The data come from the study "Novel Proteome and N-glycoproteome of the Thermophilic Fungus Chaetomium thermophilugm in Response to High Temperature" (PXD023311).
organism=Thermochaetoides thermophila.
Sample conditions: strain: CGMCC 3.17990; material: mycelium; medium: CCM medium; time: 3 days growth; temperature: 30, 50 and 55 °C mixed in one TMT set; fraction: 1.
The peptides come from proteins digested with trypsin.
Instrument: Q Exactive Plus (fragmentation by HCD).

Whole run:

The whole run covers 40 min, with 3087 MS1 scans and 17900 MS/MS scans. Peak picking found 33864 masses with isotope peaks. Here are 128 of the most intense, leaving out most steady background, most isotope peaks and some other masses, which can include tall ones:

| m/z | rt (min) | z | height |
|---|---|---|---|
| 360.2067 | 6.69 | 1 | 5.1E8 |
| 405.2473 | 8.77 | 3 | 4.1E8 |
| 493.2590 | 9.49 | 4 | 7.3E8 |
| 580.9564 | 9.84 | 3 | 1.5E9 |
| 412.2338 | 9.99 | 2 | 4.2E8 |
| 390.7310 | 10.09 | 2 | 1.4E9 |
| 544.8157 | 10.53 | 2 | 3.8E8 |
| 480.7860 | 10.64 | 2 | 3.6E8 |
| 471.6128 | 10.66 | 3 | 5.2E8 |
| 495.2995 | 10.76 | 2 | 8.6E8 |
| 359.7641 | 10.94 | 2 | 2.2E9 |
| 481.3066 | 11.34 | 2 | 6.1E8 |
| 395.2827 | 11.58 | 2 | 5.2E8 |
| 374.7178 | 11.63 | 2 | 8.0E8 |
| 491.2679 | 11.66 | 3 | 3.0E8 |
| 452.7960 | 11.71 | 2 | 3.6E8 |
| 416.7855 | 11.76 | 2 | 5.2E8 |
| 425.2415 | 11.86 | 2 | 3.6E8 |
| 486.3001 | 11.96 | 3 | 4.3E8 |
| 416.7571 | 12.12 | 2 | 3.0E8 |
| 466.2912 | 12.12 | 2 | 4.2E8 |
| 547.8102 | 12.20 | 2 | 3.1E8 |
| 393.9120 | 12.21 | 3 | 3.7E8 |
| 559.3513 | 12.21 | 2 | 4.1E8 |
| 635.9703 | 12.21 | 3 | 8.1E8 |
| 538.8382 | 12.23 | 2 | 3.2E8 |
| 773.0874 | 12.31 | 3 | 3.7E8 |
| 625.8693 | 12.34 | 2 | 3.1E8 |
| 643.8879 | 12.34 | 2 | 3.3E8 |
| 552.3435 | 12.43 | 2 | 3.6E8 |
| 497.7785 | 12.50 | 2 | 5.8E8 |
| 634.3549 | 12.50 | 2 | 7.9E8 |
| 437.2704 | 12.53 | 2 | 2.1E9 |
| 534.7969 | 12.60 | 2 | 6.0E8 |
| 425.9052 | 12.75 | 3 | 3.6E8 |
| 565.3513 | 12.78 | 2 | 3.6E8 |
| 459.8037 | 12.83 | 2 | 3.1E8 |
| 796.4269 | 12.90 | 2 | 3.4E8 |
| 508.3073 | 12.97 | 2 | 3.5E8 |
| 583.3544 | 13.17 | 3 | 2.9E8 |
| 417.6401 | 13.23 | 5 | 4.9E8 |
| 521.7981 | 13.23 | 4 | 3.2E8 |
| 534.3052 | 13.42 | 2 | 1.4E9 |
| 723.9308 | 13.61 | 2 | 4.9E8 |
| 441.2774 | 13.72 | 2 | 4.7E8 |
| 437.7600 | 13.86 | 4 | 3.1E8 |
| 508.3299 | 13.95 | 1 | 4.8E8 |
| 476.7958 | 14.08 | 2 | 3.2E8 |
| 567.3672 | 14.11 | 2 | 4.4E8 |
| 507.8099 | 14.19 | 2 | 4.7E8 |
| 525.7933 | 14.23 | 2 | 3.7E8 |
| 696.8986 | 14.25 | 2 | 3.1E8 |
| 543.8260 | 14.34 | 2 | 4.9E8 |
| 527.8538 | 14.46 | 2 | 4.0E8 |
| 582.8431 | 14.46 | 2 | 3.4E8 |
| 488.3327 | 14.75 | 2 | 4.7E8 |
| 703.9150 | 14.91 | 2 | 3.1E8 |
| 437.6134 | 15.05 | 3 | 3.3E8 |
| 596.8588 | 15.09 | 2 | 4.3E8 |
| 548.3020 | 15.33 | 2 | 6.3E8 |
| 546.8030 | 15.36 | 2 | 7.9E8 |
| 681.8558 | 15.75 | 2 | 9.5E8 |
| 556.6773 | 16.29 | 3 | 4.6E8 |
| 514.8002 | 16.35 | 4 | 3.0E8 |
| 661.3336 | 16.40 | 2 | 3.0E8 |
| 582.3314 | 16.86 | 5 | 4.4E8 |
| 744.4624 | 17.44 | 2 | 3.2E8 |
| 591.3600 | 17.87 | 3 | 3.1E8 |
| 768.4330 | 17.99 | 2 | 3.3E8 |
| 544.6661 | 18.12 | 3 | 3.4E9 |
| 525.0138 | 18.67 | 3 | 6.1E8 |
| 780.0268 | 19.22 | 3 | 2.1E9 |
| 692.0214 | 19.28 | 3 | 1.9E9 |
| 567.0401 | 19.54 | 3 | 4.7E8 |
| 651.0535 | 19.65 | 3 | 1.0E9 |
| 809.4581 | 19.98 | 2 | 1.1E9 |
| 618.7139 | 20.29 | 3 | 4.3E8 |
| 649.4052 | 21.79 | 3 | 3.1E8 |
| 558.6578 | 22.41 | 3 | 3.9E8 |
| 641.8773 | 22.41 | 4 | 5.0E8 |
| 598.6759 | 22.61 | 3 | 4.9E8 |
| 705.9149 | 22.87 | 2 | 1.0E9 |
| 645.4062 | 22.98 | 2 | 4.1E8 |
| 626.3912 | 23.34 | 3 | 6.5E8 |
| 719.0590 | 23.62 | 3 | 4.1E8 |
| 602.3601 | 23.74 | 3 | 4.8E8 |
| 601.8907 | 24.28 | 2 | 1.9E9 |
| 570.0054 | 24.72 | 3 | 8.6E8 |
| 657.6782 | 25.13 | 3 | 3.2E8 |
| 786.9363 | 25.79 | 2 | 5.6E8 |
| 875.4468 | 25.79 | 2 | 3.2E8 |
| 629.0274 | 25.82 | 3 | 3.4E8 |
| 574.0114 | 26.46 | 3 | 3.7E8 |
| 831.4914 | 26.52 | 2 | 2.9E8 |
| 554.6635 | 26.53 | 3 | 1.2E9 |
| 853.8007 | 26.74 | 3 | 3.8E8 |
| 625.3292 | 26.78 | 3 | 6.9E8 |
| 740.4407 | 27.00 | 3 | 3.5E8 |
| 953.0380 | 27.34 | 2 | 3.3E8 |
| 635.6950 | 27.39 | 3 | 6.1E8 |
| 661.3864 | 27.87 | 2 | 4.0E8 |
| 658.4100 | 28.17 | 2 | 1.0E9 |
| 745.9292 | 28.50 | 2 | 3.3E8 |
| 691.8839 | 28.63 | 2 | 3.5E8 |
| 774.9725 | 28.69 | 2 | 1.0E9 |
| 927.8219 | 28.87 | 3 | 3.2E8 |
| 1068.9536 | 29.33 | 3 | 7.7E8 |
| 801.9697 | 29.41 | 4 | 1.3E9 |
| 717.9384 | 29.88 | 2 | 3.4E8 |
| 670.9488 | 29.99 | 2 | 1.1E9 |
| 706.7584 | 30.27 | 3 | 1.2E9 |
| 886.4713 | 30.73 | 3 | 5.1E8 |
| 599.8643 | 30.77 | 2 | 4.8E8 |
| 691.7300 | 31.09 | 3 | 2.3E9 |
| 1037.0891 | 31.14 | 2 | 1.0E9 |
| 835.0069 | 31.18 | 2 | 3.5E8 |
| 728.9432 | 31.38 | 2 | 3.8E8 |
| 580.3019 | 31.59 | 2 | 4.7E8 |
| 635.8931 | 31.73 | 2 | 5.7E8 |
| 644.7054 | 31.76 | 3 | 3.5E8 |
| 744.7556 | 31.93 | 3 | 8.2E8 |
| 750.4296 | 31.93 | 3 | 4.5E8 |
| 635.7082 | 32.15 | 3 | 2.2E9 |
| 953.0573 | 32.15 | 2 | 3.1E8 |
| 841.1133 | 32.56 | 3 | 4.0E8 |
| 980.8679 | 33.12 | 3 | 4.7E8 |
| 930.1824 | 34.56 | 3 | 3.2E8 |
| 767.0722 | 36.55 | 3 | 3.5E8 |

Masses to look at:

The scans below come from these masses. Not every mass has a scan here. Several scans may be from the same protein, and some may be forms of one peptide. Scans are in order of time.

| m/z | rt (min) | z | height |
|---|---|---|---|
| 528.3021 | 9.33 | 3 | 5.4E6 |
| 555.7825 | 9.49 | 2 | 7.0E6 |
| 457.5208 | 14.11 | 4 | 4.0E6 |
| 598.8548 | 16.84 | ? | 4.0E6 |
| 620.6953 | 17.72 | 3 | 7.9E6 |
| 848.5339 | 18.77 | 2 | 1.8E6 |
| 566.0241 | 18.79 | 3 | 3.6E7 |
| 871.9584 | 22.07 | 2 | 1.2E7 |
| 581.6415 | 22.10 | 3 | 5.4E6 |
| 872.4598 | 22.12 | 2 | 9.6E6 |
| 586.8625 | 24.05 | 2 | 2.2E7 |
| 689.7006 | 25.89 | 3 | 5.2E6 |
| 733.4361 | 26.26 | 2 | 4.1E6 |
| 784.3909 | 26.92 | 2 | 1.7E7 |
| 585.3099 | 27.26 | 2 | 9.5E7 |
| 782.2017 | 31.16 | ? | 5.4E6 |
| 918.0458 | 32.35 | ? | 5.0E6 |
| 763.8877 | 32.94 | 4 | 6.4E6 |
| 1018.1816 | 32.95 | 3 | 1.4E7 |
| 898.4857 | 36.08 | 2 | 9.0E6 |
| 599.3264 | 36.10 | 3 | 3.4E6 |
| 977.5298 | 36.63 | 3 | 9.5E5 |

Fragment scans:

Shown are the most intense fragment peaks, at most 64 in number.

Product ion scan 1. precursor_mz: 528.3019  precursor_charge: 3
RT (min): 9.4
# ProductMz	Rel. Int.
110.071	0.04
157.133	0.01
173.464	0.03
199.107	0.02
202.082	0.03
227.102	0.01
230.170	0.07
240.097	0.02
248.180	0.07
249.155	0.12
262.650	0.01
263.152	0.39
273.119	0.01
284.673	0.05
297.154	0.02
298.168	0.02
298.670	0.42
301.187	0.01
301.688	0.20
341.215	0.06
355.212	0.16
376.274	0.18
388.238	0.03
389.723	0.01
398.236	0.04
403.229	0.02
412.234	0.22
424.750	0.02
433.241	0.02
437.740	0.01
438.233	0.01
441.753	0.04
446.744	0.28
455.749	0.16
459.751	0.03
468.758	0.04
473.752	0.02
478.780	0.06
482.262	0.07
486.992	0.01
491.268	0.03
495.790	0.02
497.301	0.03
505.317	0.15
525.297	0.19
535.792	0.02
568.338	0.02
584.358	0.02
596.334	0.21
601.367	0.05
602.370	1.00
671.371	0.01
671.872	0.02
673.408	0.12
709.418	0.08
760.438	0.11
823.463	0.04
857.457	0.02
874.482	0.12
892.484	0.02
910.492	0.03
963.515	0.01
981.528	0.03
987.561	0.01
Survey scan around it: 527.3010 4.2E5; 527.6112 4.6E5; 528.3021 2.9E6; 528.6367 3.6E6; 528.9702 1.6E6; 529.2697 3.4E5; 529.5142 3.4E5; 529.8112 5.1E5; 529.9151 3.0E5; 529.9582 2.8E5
ID: [TMT6plex]-ASHALNSAPEK[TMT6plex], probability 99%
From: Eukaryotic translation initiation factor 3 subunit M (CTHT_0054340, G0SBP8, Chaetomium thermophilum)
Explained peaks:
ion	m/z
imm. H	110.071
internal-PE-CO	199.107
internal-NS	202.082
internal-PE	227.102
intact tag	230.170
b3++	263.152
internal-NSA	273.119
b4++	298.670
y3++	301.688
b5++	355.212
y1+	376.274
b2+	388.238
b6-H2O++	403.229
b6++	412.234
y6++	437.740
b7-H2O++	446.744
b7++	455.749
b8-H2O++	482.262
b8++	491.268
a3+	497.301
y2+	505.317
b3+	525.297
a4+	568.338
y3-H2O+	584.358
b4+	596.334
y3+	602.370
y4+	673.408
b5+	709.418
y5+	760.438
b6+	823.463
y6-NH3+	857.457
y6+	874.482
b7-H2O+	892.484
b7+	910.492
b8-H2O+	963.515
b8+	981.528
y7+	987.561

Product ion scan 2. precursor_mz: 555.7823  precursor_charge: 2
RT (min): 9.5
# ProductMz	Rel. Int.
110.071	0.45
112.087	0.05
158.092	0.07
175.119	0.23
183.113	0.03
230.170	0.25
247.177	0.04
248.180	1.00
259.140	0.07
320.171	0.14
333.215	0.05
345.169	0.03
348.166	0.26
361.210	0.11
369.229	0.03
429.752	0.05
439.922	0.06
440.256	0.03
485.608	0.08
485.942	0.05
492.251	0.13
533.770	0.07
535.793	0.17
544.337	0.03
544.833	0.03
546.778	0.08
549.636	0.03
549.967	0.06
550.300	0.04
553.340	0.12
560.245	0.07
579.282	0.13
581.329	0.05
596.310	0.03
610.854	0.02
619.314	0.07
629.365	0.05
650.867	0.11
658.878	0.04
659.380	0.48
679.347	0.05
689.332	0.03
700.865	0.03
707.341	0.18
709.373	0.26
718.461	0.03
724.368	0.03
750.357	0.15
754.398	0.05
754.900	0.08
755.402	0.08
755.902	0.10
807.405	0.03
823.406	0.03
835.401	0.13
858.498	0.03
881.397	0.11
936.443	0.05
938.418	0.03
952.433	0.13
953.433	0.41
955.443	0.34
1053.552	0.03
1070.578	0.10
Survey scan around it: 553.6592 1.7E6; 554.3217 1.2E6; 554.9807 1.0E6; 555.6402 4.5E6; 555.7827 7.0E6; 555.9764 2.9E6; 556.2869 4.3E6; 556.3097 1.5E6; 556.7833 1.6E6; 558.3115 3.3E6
ID: [TMT6plex]-MMSQQTR, probability 99%
From: Probable alpha/beta-glucosidase agdC (CTHT_0050770, G0SD45, Chaetomium thermophilum)
Explained peaks:
ion	m/z
imm. R-NH3	112.087
y1-NH3+	158.092
y1+	175.119
intact tag	230.170
y2-NH3+	259.140
a1+	333.215
b1+	361.210
b2+	492.251
precursor-H2O++	546.778
b3+	579.282
y5+	619.314
a4+	679.347
b4-H2O+	689.332
b4+	707.341
y6+	750.357
a5+	807.405
b5+	835.401
b6+	936.443

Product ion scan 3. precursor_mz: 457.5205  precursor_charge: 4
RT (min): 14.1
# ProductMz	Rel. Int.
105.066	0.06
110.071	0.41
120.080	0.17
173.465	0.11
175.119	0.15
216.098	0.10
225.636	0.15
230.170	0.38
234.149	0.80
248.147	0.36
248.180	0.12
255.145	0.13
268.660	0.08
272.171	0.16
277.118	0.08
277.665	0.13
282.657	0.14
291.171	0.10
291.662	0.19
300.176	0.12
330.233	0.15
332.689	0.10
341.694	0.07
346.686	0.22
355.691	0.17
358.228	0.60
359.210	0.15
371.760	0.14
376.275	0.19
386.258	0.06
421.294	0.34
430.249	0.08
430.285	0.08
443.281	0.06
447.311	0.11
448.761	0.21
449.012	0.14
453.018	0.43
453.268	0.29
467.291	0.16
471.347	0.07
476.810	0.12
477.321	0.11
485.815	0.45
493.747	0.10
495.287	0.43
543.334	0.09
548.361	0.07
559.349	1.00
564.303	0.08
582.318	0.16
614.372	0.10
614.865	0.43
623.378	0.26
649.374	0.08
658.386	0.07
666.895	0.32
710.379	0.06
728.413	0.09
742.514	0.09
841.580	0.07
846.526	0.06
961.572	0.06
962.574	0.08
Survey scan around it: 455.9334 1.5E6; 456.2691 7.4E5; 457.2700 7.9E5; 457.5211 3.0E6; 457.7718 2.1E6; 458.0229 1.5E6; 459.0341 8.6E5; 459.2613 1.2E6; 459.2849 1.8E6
ID: [TMT6plex]-QHSQFEVLK[TMT6plex]PR, probability 99%
From: Eukaryotic translation initiation factor 3 subunit M (CTHT_0054340, G0SBP8, Chaetomium thermophilum)
Explained peaks:
ion	m/z
imm. H	110.071
imm. F	120.080
y1+	175.119
internal-SQ	216.098
intact tag	230.170
b2++	248.147
y2-NH3+	255.145
y2+	272.171
internal-FE	277.118
b3-H2O++	282.657
b3++	291.662
a1+	330.233
b4-H2O++	346.686
b4++	355.691
b1+	358.228
y4++	371.760
y5++	421.294
precursor-H2O++++	453.018
precursor-NH3++++	453.268
a2+	467.291
internal-LK[TMT6plex]	471.347
y6-H2O++	476.810
y6++	485.815
b6++	493.747
b2+	495.287
y7++	559.349
b3-H2O+	564.303
b3+	582.318
y8-H2O++	614.372
y8-NH3++	614.865
y8++	623.378
y9-NH3++	658.386
y9++	666.895
b4+	710.379
y4+	742.514
y5+	841.580

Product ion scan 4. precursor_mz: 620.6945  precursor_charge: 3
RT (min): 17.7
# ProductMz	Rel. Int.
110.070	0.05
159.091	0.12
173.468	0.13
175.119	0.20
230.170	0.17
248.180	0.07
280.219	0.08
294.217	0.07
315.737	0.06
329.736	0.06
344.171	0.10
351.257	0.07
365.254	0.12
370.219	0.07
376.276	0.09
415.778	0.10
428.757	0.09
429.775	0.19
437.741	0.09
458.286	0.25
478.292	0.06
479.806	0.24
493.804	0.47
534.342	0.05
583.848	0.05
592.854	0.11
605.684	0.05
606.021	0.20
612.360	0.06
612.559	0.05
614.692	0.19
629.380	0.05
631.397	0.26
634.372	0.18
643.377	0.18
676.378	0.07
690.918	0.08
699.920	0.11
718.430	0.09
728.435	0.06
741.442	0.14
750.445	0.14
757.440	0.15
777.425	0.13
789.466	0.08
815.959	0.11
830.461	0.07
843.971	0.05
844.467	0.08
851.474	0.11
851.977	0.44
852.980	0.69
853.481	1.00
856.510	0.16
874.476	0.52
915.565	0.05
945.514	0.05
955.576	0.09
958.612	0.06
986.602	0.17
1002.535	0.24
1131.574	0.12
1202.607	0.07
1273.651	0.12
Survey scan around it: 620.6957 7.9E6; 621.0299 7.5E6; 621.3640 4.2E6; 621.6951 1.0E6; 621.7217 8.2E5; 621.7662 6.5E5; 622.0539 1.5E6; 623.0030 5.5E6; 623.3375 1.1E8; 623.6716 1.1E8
ID: [TMT6plex]-K[TMT6plex]AAEGAPTTLTWR, probability 99%
From: Signal recognition particle subunit SRP68 (CTHT_0033730, G0S5V2, Chaetomium thermophilum)
Explained peaks:
ion	m/z
imm. W	159.091
y1+	175.119
intact tag	230.170
b1++	294.217
b2++	329.736
y2-NH3+	344.171
b3++	365.254
b4++	429.775
y7++	437.741
b5++	458.286
b6++	493.804
b8-H2O++	583.848
b8++	592.854
precursor-H2O+++	614.692
b9-H2O++	634.372
b9++	643.377
y5+	676.378
b10-H2O++	690.918
b10++	699.920
b11-H2O++	741.442
b11++	750.445
y6+	777.425
y7+	874.476
b5+	915.565
y8+	945.514
a6+	958.612
b6+	986.602
y9+	1002.535
y10+	1131.574
y11+	1202.607
y12+	1273.651

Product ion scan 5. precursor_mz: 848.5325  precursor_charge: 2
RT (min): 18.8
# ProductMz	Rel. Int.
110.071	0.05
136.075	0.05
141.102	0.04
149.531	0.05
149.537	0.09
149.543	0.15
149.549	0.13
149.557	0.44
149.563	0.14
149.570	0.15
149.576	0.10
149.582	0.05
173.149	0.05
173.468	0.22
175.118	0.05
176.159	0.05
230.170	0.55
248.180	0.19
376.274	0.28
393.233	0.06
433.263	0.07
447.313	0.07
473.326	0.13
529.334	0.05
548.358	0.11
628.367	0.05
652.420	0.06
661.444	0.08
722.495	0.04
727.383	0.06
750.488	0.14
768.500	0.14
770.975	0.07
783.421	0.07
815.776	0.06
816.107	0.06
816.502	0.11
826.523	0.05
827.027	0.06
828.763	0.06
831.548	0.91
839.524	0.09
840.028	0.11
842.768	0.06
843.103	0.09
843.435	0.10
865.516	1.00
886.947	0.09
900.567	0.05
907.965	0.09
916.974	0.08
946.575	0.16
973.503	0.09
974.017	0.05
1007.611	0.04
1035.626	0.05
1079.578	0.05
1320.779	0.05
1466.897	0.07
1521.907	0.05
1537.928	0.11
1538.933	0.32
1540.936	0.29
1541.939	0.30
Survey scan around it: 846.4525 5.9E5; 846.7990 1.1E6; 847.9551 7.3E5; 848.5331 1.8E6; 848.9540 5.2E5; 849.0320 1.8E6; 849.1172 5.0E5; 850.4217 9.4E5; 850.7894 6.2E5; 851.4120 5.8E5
ID: [TMT6plex]-YK[TMT6plex]N[Deamidated]GILTAK[TMT6plex], probability 99%
From: Probable alpha/beta-glucosidase agdC (CTHT_0050770, G0SD45, Chaetomium thermophilum)
Explained peaks:
ion	m/z
imm. Y	136.075
intact tag	230.170
y1+	376.274
b1+	393.233
y2+	447.313
y3+	548.358
y8++	652.420
y4+	661.444
a2+	722.495
b2+	750.488
y6+	831.548
precursor-H2O++	839.524
precursor-H2O++ iso1	840.028
b3+	865.516
y7+	946.575
b5+	1035.626
b8+	1320.779

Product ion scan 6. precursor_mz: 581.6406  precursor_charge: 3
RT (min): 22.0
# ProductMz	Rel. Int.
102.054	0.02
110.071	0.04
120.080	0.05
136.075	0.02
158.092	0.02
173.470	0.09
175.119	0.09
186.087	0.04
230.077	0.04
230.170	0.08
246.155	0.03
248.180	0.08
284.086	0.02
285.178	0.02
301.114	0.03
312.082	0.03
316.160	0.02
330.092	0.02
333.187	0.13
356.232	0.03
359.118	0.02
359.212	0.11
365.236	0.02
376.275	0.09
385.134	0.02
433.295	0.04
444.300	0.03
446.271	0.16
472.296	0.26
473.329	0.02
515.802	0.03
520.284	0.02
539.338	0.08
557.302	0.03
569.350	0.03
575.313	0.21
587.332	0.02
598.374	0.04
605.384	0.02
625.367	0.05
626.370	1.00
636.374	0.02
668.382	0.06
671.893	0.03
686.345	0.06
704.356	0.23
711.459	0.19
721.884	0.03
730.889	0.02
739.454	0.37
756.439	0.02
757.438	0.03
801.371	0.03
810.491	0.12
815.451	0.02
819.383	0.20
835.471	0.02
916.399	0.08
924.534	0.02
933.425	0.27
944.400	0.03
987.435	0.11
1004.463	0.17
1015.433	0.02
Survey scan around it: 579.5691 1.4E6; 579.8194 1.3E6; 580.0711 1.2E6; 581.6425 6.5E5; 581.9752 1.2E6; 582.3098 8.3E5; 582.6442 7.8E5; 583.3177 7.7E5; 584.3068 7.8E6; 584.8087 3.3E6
ID: [TMT6plex]-ELPGIANDEELSAR, probability 99%
From: Signal recognition particle subunit SRP68 (CTHT_0033730, G0S5V2, Chaetomium thermophilum)
Explained peaks:
ion	m/z
imm. E	102.054
y1-NH3+	158.092
y1+	175.119
internal-AN	186.087
internal-ND	230.077
intact tag	230.170
y2+	246.155
internal-AND	301.114
y3-NH3+	316.160
y3+	333.187
internal-NDE	359.118
b1+	359.212
a2+	444.300
y4+	446.271
b2+	472.296
y5-H2O+	557.302
b3+	569.350
y5+	575.313
a4+	598.374
b4+	626.370
y6-H2O+	686.345
y6+	704.356
a5+	711.459
b5+	739.454
y7-H2O+	801.371
b6+	810.491
y7+	819.383
y8-NH3+	916.399
b7+	924.534
y8+	933.425
y9-NH3+	987.435
y9+	1004.463

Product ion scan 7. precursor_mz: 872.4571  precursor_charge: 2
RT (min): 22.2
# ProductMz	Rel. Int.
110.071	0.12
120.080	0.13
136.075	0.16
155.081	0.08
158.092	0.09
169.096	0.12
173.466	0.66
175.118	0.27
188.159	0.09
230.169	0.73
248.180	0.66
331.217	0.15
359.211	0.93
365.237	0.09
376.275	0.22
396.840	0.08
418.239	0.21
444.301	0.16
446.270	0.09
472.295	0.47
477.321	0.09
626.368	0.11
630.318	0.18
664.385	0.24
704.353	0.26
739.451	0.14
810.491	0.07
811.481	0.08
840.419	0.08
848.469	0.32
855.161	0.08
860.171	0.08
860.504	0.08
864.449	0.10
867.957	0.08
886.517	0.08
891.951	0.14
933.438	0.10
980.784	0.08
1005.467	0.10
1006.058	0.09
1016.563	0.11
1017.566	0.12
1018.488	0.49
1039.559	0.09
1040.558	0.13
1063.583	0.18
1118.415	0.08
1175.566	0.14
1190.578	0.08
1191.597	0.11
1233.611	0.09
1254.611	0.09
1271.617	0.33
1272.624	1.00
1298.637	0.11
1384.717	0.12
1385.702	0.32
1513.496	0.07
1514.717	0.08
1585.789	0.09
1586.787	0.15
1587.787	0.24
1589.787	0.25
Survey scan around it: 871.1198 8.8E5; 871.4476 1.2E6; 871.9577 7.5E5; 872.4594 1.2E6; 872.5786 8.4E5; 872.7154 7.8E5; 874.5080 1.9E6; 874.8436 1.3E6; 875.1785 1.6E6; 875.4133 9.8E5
ID: [TMT6plex]-ELPGIANDEELSAR isolated at M+1, probability 99%
From: Signal recognition particle subunit SRP68 (CTHT_0033730, G0S5V2, Chaetomium thermophilum)
Explained peaks:
ion	m/z
y1-NH3+	158.092
y1+	175.118
intact tag	230.169
a1+	331.217
b1+	359.211
a2+	444.301
y4+	446.270
b2+	472.295
b4+	626.368
y6+	704.353
b5+	739.451
b6+	810.491
b8+	1039.559
b8+ iso1	1040.558
y12+	1271.617
y12+ iso1	1272.624

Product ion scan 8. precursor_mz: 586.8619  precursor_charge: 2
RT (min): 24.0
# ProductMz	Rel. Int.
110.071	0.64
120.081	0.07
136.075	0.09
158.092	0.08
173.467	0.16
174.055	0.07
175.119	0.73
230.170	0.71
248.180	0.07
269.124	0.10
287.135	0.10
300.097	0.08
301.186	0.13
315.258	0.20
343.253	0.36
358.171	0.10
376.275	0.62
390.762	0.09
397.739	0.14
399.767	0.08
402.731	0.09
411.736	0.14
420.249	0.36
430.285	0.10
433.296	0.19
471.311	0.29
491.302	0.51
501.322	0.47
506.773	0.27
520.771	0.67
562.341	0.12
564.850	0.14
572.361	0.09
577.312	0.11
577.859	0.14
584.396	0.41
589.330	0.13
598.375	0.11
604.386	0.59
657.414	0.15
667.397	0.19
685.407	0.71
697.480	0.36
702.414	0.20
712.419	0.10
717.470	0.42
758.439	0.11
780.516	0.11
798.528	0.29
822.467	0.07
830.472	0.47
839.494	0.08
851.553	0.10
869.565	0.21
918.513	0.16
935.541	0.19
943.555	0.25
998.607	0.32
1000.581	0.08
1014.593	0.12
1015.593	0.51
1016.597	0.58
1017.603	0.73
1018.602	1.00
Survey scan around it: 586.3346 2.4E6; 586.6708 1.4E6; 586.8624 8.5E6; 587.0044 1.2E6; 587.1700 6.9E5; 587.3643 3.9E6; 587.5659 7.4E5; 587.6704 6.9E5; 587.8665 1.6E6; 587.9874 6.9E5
ID: [TMT6plex]-LQLLTAER, probability 99%
From: Signal recognition particle subunit SRP68 (CTHT_0033730, G0S5V2, Chaetomium thermophilum)
Explained peaks:
ion	m/z
y1-NH3+	158.092
y1+	175.119
intact tag	230.170
y2-NH3+	287.135
a1+	315.258
b1+	343.253
y3-NH3+	358.171
b2+	471.311
precursor-H2O++	577.859
b3+	584.396
y5+	589.330
b4+	697.480
y6+	702.414
b5-H2O+	780.516
b5+	798.528
y7+	830.472
b6-H2O+	851.553
b6+	869.565
b7+	998.607

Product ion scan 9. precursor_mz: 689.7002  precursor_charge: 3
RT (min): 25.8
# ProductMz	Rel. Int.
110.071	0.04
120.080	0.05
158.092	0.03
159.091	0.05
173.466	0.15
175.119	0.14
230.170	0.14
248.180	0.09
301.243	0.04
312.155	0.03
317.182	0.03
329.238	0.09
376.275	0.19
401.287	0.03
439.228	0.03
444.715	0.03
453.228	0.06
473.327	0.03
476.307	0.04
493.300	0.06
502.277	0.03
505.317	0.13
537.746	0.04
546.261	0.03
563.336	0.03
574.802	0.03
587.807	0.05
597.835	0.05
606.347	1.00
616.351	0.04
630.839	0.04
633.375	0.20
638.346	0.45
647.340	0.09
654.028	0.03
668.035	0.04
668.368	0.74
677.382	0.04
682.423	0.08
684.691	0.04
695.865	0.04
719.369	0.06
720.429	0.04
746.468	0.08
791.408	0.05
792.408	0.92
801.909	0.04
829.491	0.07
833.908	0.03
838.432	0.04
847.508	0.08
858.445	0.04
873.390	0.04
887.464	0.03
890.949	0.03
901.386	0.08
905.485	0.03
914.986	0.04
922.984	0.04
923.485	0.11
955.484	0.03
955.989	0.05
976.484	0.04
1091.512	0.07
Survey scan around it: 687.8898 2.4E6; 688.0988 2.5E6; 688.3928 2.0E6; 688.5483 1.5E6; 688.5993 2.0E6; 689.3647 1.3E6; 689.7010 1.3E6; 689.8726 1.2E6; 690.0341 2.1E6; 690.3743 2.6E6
ID: [TMT6plex]-VFSNDPERFPM[Oxidation]TLLR, probability 98%
From: Probable alpha/beta-glucosidase agdC (CTHT_0050770, G0SD45, Chaetomium thermophilum)
Explained peaks:
ion	m/z
imm. F	120.080
y1-NH3+	158.092
y1+	175.119
intact tag	230.170
a1+	301.243
b1+	329.238
y3+	401.287
b2+	476.307
b3+	563.336
b8++	587.807
y10-CH4SO++	606.347
y10++	638.346
precursor-CH4SO+++	668.368
b4+	677.382
y6-CH4SO+	682.423
y11++	695.865
b5+	792.408
y7-CH4SO+	829.491
b12++	833.908

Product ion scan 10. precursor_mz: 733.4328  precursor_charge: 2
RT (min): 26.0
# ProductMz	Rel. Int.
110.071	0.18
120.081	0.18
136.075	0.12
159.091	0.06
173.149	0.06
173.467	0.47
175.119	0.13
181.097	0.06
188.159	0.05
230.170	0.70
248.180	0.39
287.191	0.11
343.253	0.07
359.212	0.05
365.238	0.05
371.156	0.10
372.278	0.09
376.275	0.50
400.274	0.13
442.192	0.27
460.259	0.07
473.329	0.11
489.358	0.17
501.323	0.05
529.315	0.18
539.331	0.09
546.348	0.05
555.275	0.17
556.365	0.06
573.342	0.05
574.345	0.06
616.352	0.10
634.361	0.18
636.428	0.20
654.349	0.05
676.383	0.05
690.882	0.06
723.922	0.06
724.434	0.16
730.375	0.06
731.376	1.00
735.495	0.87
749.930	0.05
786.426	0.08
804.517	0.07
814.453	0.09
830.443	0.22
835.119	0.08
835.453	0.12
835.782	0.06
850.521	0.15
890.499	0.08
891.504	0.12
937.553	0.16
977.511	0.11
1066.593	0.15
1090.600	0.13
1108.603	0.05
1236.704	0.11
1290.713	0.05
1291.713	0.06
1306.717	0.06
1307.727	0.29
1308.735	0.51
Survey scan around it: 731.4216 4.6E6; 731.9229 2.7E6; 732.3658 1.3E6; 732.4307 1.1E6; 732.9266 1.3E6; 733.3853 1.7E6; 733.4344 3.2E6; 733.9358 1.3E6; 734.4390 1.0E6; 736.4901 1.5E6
ID: [TMT6plex]-GIESN[Deamidated]VFLK[TMT6plex], probability 99%
From: Probable alpha/beta-glucosidase agdC (CTHT_0050770, G0SD45, Chaetomium thermophilum)
Explained peaks:
ion	m/z
imm. F	120.081
intact tag	230.170
b1+	287.191
a2+	372.278
y1+	376.275
b2+	400.274
y2+	489.358
a3+	501.323
b3+	529.315
b4+	616.352
y3+	636.428
precursor-H2O++	724.434
b5+	731.376
y4+	735.495
b6+	830.443
y5+	850.521
y6+	937.553
b7+	977.511
y7+	1066.593
b8+	1090.600

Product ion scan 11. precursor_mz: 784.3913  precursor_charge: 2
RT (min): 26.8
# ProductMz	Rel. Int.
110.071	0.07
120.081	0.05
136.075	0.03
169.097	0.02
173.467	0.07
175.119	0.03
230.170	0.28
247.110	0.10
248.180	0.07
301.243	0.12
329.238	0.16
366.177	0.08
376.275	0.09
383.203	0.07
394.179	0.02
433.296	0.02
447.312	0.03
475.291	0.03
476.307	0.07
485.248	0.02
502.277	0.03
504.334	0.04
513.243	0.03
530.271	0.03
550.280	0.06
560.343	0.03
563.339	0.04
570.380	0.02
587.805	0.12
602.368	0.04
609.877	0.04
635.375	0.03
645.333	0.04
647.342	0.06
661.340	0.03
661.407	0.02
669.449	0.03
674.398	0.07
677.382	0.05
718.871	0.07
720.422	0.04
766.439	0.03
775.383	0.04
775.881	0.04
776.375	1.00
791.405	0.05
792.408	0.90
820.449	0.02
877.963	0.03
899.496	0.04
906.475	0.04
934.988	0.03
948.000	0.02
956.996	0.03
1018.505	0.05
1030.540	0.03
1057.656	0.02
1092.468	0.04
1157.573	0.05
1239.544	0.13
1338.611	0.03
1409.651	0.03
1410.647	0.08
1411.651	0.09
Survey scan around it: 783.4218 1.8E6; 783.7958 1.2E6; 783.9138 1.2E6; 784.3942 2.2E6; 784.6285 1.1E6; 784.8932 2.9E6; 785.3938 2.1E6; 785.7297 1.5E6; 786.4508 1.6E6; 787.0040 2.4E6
Relative to scan 9, the neutral mass is about 499.31 Da lighter. The peaks in common include scan 9's b1+, b2+, b3+, b4+, b5+ and b8++.
ID: [TMT6plex]-VFSNDPERFPM, probability 99%
From: Probable alpha/beta-glucosidase agdC (CTHT_0050770, G0SD45, Chaetomium thermophilum)
Explained peaks:
ion	m/z
imm. F	120.081
intact tag	230.170
y2+	247.110
a1+	301.243
b1+	329.238
internal-PER	383.203
y3+	394.179
b2+	476.307
internal-PERF	530.271
y4+	550.280
b3+	563.339
b8++	587.805
b9++	661.340
b4+	677.382
precursor-H2O++	775.383
precursor-NH3++	775.881
y6+	776.375
b5+	792.408
b7+	1018.505
y9+	1092.468
b8-NH3+	1157.573
y10+	1239.544

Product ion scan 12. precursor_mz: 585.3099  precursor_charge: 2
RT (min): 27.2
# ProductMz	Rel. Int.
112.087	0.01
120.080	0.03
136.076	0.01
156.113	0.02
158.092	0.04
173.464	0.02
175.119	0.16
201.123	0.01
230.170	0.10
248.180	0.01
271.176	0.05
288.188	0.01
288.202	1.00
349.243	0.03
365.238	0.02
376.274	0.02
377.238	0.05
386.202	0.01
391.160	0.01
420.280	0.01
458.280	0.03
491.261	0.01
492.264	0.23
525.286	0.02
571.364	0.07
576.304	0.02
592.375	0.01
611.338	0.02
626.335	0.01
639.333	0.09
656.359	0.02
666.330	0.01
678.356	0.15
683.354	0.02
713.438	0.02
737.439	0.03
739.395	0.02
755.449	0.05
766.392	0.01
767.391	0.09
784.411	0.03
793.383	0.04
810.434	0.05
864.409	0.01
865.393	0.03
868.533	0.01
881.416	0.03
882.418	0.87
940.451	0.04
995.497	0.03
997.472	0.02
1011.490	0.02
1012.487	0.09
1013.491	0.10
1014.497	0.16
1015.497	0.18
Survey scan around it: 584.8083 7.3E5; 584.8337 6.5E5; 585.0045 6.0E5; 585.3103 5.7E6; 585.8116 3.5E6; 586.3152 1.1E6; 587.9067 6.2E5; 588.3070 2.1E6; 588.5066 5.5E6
ID: [TMT6plex]-FDFQDLR, probability 99%
From: Eukaryotic translation initiation factor 3 subunit M (CTHT_0054340, G0SBP8, Chaetomium thermophilum)
Explained peaks:
ion	m/z
imm. R-NH3	112.087
imm. F	120.080
y1-NH3+	158.092
y1+	175.119
intact tag	230.170
y2-NH3+	271.176
y2+	288.202
a1+	349.243
b1+	377.238
y3-NH3+	386.202
internal-DFQ	391.160
b2+	492.264
precursor-H2O++	576.304
a3+	611.338
b3+	639.333
y5+	678.356
a4+	739.395
b4+	767.391
y6+	793.383
b5-H2O+	864.409
b5-NH3+	865.393
b5+	882.418
b6+	995.497

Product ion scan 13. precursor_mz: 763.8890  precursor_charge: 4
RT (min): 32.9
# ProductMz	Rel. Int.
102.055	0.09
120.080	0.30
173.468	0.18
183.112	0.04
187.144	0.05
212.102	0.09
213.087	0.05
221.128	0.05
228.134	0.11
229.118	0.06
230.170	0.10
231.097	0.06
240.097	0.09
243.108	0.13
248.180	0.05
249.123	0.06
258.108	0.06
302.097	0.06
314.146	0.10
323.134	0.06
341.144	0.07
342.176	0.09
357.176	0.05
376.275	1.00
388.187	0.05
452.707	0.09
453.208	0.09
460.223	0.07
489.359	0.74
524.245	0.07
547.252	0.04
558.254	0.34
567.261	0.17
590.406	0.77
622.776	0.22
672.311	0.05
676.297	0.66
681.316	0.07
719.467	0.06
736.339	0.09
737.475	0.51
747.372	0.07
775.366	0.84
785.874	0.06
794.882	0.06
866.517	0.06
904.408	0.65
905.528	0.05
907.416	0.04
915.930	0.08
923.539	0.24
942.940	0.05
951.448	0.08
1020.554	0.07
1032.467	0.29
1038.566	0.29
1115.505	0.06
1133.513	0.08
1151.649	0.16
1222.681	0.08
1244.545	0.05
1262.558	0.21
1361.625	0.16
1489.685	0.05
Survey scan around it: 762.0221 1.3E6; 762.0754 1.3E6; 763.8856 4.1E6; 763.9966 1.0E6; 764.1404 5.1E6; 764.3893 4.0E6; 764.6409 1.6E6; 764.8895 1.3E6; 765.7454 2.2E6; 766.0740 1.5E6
ID: [TMT6plex]-DDSEVEQTEVQVNQALDGEFTIK[TMT6plex], probability 99%
From: Probable alpha/beta-glucosidase agdC (CTHT_0050770, G0SD45, Chaetomium thermophilum)
Explained peaks:
ion	m/z
imm. E	102.055
imm. F	120.080
internal-TE-H2O	213.087
internal-FT-CO	221.128
internal-VQ	228.134
internal-EV	229.118
intact tag	230.170
internal-TE	231.097
internal-EQ-H2O	240.097
internal-NQ	243.108
internal-FT	249.123
internal-EQ	258.108
internal-DGE	302.097
internal-NQA	314.146
internal-QVN	342.176
internal-VEQ	357.176
y1+	376.275
b2+	460.223
y2+	489.359
b3+	547.252
y3+	590.406
b4+	676.297
y4-H2O+	719.467
y4+	737.475
a5+	747.372
b5+	775.366
y5+	866.517
b6+	904.408
y6-H2O+	905.528
y6+	923.539
y7-H2O+	1020.554
b7+	1032.467
y7+	1038.566
b8-H2O+	1115.505
b8+	1133.513
y8+	1151.649
y9+	1222.681
b9-H2O+	1244.545
b9+	1262.558
b10+	1361.625
b11+	1489.685

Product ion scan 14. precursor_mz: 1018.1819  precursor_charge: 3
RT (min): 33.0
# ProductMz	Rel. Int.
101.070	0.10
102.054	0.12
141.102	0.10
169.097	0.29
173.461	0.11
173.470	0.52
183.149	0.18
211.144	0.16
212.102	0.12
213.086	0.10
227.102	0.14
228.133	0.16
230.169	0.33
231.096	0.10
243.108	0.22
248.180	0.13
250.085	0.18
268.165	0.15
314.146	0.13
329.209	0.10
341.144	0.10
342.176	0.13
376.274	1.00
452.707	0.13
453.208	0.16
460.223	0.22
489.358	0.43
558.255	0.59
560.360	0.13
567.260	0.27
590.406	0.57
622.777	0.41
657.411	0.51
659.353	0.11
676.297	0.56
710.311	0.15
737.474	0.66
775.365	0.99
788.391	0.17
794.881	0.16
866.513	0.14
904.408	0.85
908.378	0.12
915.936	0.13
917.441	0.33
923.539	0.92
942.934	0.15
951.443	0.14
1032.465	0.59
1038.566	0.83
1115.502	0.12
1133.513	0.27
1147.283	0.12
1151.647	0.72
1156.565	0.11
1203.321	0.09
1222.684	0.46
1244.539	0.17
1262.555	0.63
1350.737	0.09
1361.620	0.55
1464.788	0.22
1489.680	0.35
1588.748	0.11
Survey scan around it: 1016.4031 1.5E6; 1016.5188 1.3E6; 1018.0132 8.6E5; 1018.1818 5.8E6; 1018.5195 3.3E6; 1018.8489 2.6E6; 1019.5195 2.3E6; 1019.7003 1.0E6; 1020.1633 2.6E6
Same neutral mass as scan 13, in a different charge state and at about the same time. Recurring here: scan 13's y2+, y3+, y4+, y5+, y6+, y7+, y8+ and y9+.
ID: [TMT6plex]-DDSEVEQTEVQVNQALDGEFTIK[TMT6plex], probability 99%
From: Probable alpha/beta-glucosidase agdC (CTHT_0050770, G0SD45, Chaetomium thermophilum)
Explained peaks:
ion	m/z
imm. Q	101.070
imm. E	102.054
internal-TE-H2O	213.086
internal-VQ	228.133
intact tag	230.169
internal-TE	231.096
internal-NQ	243.108
internal-NQA	314.146
internal-QVN	342.176
y1+	376.274
b2+	460.223
y2+	489.358
y3+	590.406
b4+	676.297
y4+	737.474
b5+	775.365
y5+	866.513
b6+	904.408
y6+	923.539
b7+	1032.465
y7+	1038.566
b8-H2O+	1115.502
b8+	1133.513
y8+	1151.647
y9+	1222.684
b9-H2O+	1244.539
b9+	1262.555
y10+	1350.737
b10+	1361.620
y11+	1464.788
b11+	1489.680
b12+	1588.748

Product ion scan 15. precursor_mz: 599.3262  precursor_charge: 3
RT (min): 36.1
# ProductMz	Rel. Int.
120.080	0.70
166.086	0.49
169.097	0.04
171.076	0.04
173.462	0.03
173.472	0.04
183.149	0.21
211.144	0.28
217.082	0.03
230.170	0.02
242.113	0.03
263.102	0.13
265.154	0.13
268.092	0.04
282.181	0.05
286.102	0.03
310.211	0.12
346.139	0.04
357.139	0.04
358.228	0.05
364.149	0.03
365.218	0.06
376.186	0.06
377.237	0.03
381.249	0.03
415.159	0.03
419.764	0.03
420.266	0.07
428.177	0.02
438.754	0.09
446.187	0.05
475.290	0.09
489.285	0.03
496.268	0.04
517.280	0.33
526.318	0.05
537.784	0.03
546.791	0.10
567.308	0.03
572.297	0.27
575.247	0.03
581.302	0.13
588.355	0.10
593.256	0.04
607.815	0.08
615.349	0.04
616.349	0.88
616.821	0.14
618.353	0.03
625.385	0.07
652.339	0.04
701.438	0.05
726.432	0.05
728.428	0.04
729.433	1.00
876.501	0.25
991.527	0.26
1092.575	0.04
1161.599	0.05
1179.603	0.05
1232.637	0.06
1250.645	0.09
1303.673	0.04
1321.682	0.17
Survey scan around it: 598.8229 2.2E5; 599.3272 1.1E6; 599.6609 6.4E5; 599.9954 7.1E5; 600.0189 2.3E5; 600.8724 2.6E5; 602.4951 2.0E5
ID: [TMT6plex]-TGEVLFDTSAAPLVF, probability 99%
From: Probable alpha/beta-glucosidase agdC (CTHT_0050770, G0SD45, Chaetomium thermophilum)
Explained peaks:
ion	m/z
imm. F	120.080
y1+	166.086
internal-AP	169.097
internal-PL-CO	183.149
internal-PL	211.144
internal-DT	217.082
intact tag	230.170
internal-FD	263.102
y2+	265.154
internal-APL	282.181
internal-PLV	310.211
internal-FDT-H2O	346.139
internal-FDT	364.149
internal-LFD	376.186
internal-APLV	381.249
y4+	475.290
a3+	489.285
b3+	517.280
a4+	588.355
b4+	616.349
a5+	701.438
b5+	729.433
b6+	876.501
b7+	991.527
b8+	1092.575
b9-H2O+	1161.599
b9+	1179.603
b10-H2O+	1232.637
b10+	1250.645
b11-H2O+	1303.673
b11+	1321.682

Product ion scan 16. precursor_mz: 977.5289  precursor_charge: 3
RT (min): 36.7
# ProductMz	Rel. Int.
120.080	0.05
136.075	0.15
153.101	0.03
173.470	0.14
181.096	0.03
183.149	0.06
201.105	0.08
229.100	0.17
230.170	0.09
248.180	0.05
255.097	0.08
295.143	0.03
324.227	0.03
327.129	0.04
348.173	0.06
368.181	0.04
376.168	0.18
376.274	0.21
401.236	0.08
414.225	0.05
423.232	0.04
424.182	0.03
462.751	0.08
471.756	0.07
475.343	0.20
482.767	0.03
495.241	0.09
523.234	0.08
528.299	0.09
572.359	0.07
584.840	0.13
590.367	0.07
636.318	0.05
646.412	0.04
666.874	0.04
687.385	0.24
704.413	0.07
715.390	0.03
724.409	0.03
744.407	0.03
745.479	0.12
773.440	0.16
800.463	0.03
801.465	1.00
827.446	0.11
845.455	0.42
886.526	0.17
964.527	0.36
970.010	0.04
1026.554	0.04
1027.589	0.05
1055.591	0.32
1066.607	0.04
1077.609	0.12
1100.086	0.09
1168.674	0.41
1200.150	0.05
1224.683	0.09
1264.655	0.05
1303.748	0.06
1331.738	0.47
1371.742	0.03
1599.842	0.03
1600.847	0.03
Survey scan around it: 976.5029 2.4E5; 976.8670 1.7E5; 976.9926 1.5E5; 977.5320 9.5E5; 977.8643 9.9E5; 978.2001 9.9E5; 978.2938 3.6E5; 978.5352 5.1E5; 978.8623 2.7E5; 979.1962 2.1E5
ID: [TMT6plex]-QTLDGTPILYPMFFLYPNDVK[TMT6plex], probability 99%
From: Probable alpha/beta-glucosidase agdC (CTHT_0050770, G0SD45, Chaetomium thermophilum)
Explained peaks:
ion	m/z
imm. F	120.080
imm. Y	136.075
internal-PM-CO	201.105
internal-PM	229.100
intact tag	230.170
internal-FF	295.143
internal-PIL	324.227
internal-PND	327.129
internal-PMF	376.168
y1+	376.274
y5++	401.236
y2+	475.343
y6++	482.767
internal-PMFF	523.234
b3+	572.359
y3+	590.367
internal-PMFFL	636.318
b4+	687.385
y4+	704.413
b5+	744.407
y5+	801.465
b6-H2O+	827.446
b6+	845.455
y6+	964.527
a8+	1027.589
b8+	1055.591
y7+	1077.609
b9+	1168.674
y8+	1224.683
a10+	1303.748
b10+	1331.738
y9+	1371.742
y11+	1599.842
y11+ iso1	1600.847

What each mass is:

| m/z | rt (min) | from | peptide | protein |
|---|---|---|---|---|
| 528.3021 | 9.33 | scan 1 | [TMT6plex]-ASHALNSAPEK[TMT6plex] | Eukaryotic translation initiation factor 3 subunit M (G0SBP8) |
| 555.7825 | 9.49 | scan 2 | [TMT6plex]-MMSQQTR | Probable alpha/beta-glucosidase agdC (G0SD45) |
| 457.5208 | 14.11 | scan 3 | [TMT6plex]-QHSQFEVLK[TMT6plex]PR | Eukaryotic translation initiation factor 3 subunit M (G0SBP8) |
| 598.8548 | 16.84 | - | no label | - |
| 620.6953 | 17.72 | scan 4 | [TMT6plex]-K[TMT6plex]AAEGAPTTLTWR | Signal recognition particle subunit SRP68 (G0S5V2) |
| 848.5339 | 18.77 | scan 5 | [TMT6plex]-YK[TMT6plex]N[Deamidated]GILTAK[TMT6plex] | Probable alpha/beta-glucosidase agdC (G0SD45) |
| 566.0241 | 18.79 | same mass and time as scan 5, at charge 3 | [TMT6plex]-YK[TMT6plex]N[Deamidated]GILTAK[TMT6plex] | Probable alpha/beta-glucosidase agdC (G0SD45) |
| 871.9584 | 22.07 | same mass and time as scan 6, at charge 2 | [TMT6plex]-ELPGIANDEELSAR | Signal recognition particle subunit SRP68 (G0S5V2) |
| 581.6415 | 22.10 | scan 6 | [TMT6plex]-ELPGIANDEELSAR | Signal recognition particle subunit SRP68 (G0S5V2) |
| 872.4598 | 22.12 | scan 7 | [TMT6plex]-ELPGIANDEELSAR isolated at M+1 | Signal recognition particle subunit SRP68 (G0S5V2) |
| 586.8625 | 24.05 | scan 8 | [TMT6plex]-LQLLTAER | Signal recognition particle subunit SRP68 (G0S5V2) |
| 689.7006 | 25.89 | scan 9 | [TMT6plex]-VFSNDPERFPM[Oxidation]TLLR | Probable alpha/beta-glucosidase agdC (G0SD45) |
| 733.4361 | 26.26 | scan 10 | [TMT6plex]-GIESN[Deamidated]VFLK[TMT6plex] | Probable alpha/beta-glucosidase agdC (G0SD45) |
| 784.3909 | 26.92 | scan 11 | [TMT6plex]-VFSNDPERFPM | Probable alpha/beta-glucosidase agdC (G0SD45) |
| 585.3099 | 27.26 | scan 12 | [TMT6plex]-FDFQDLR | Eukaryotic translation initiation factor 3 subunit M (G0SBP8) |
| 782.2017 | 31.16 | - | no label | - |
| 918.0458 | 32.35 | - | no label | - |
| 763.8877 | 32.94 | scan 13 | [TMT6plex]-DDSEVEQTEVQVNQALDGEFTIK[TMT6plex] | Probable alpha/beta-glucosidase agdC (G0SD45) |
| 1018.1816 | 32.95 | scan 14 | [TMT6plex]-DDSEVEQTEVQVNQALDGEFTIK[TMT6plex] | Probable alpha/beta-glucosidase agdC (G0SD45) |
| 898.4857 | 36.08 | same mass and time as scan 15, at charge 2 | [TMT6plex]-TGEVLFDTSAAPLVF | Probable alpha/beta-glucosidase agdC (G0SD45) |
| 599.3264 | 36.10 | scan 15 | [TMT6plex]-TGEVLFDTSAAPLVF | Probable alpha/beta-glucosidase agdC (G0SD45) |
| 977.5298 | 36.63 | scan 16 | [TMT6plex]-QTLDGTPILYPMFFLYPNDVK[TMT6plex] | Probable alpha/beta-glucosidase agdC (G0SD45) |

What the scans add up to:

- Scans 1, 3 and 12: 3 peptides of Eukaryotic translation initiation factor 3 subunit M (CTHT_0054340, G0SBP8, Chaetomium thermophilum). These scans cover residues 208-218, 294-304 and 384-390 of its 587 residues.
- Scans 2, 5, 9, 10, 11, 13, 14, 15 and 16: 8 peptides of Probable alpha/beta-glucosidase agdC (CTHT_0050770, G0SD45, Chaetomium thermophilum). These scans cover residues 140-154, 330-344, 376-384, 581-587, 721-741, 867-875 and 899-921 of its 926 residues.
- Scans 4, 6, 7 and 8: 3 peptides of Signal recognition particle subunit SRP68 (CTHT_0033730, G0S5V2, Chaetomium thermophilum). These scans cover residues 68-75, 242-254 and 417-430 of its 628 residues.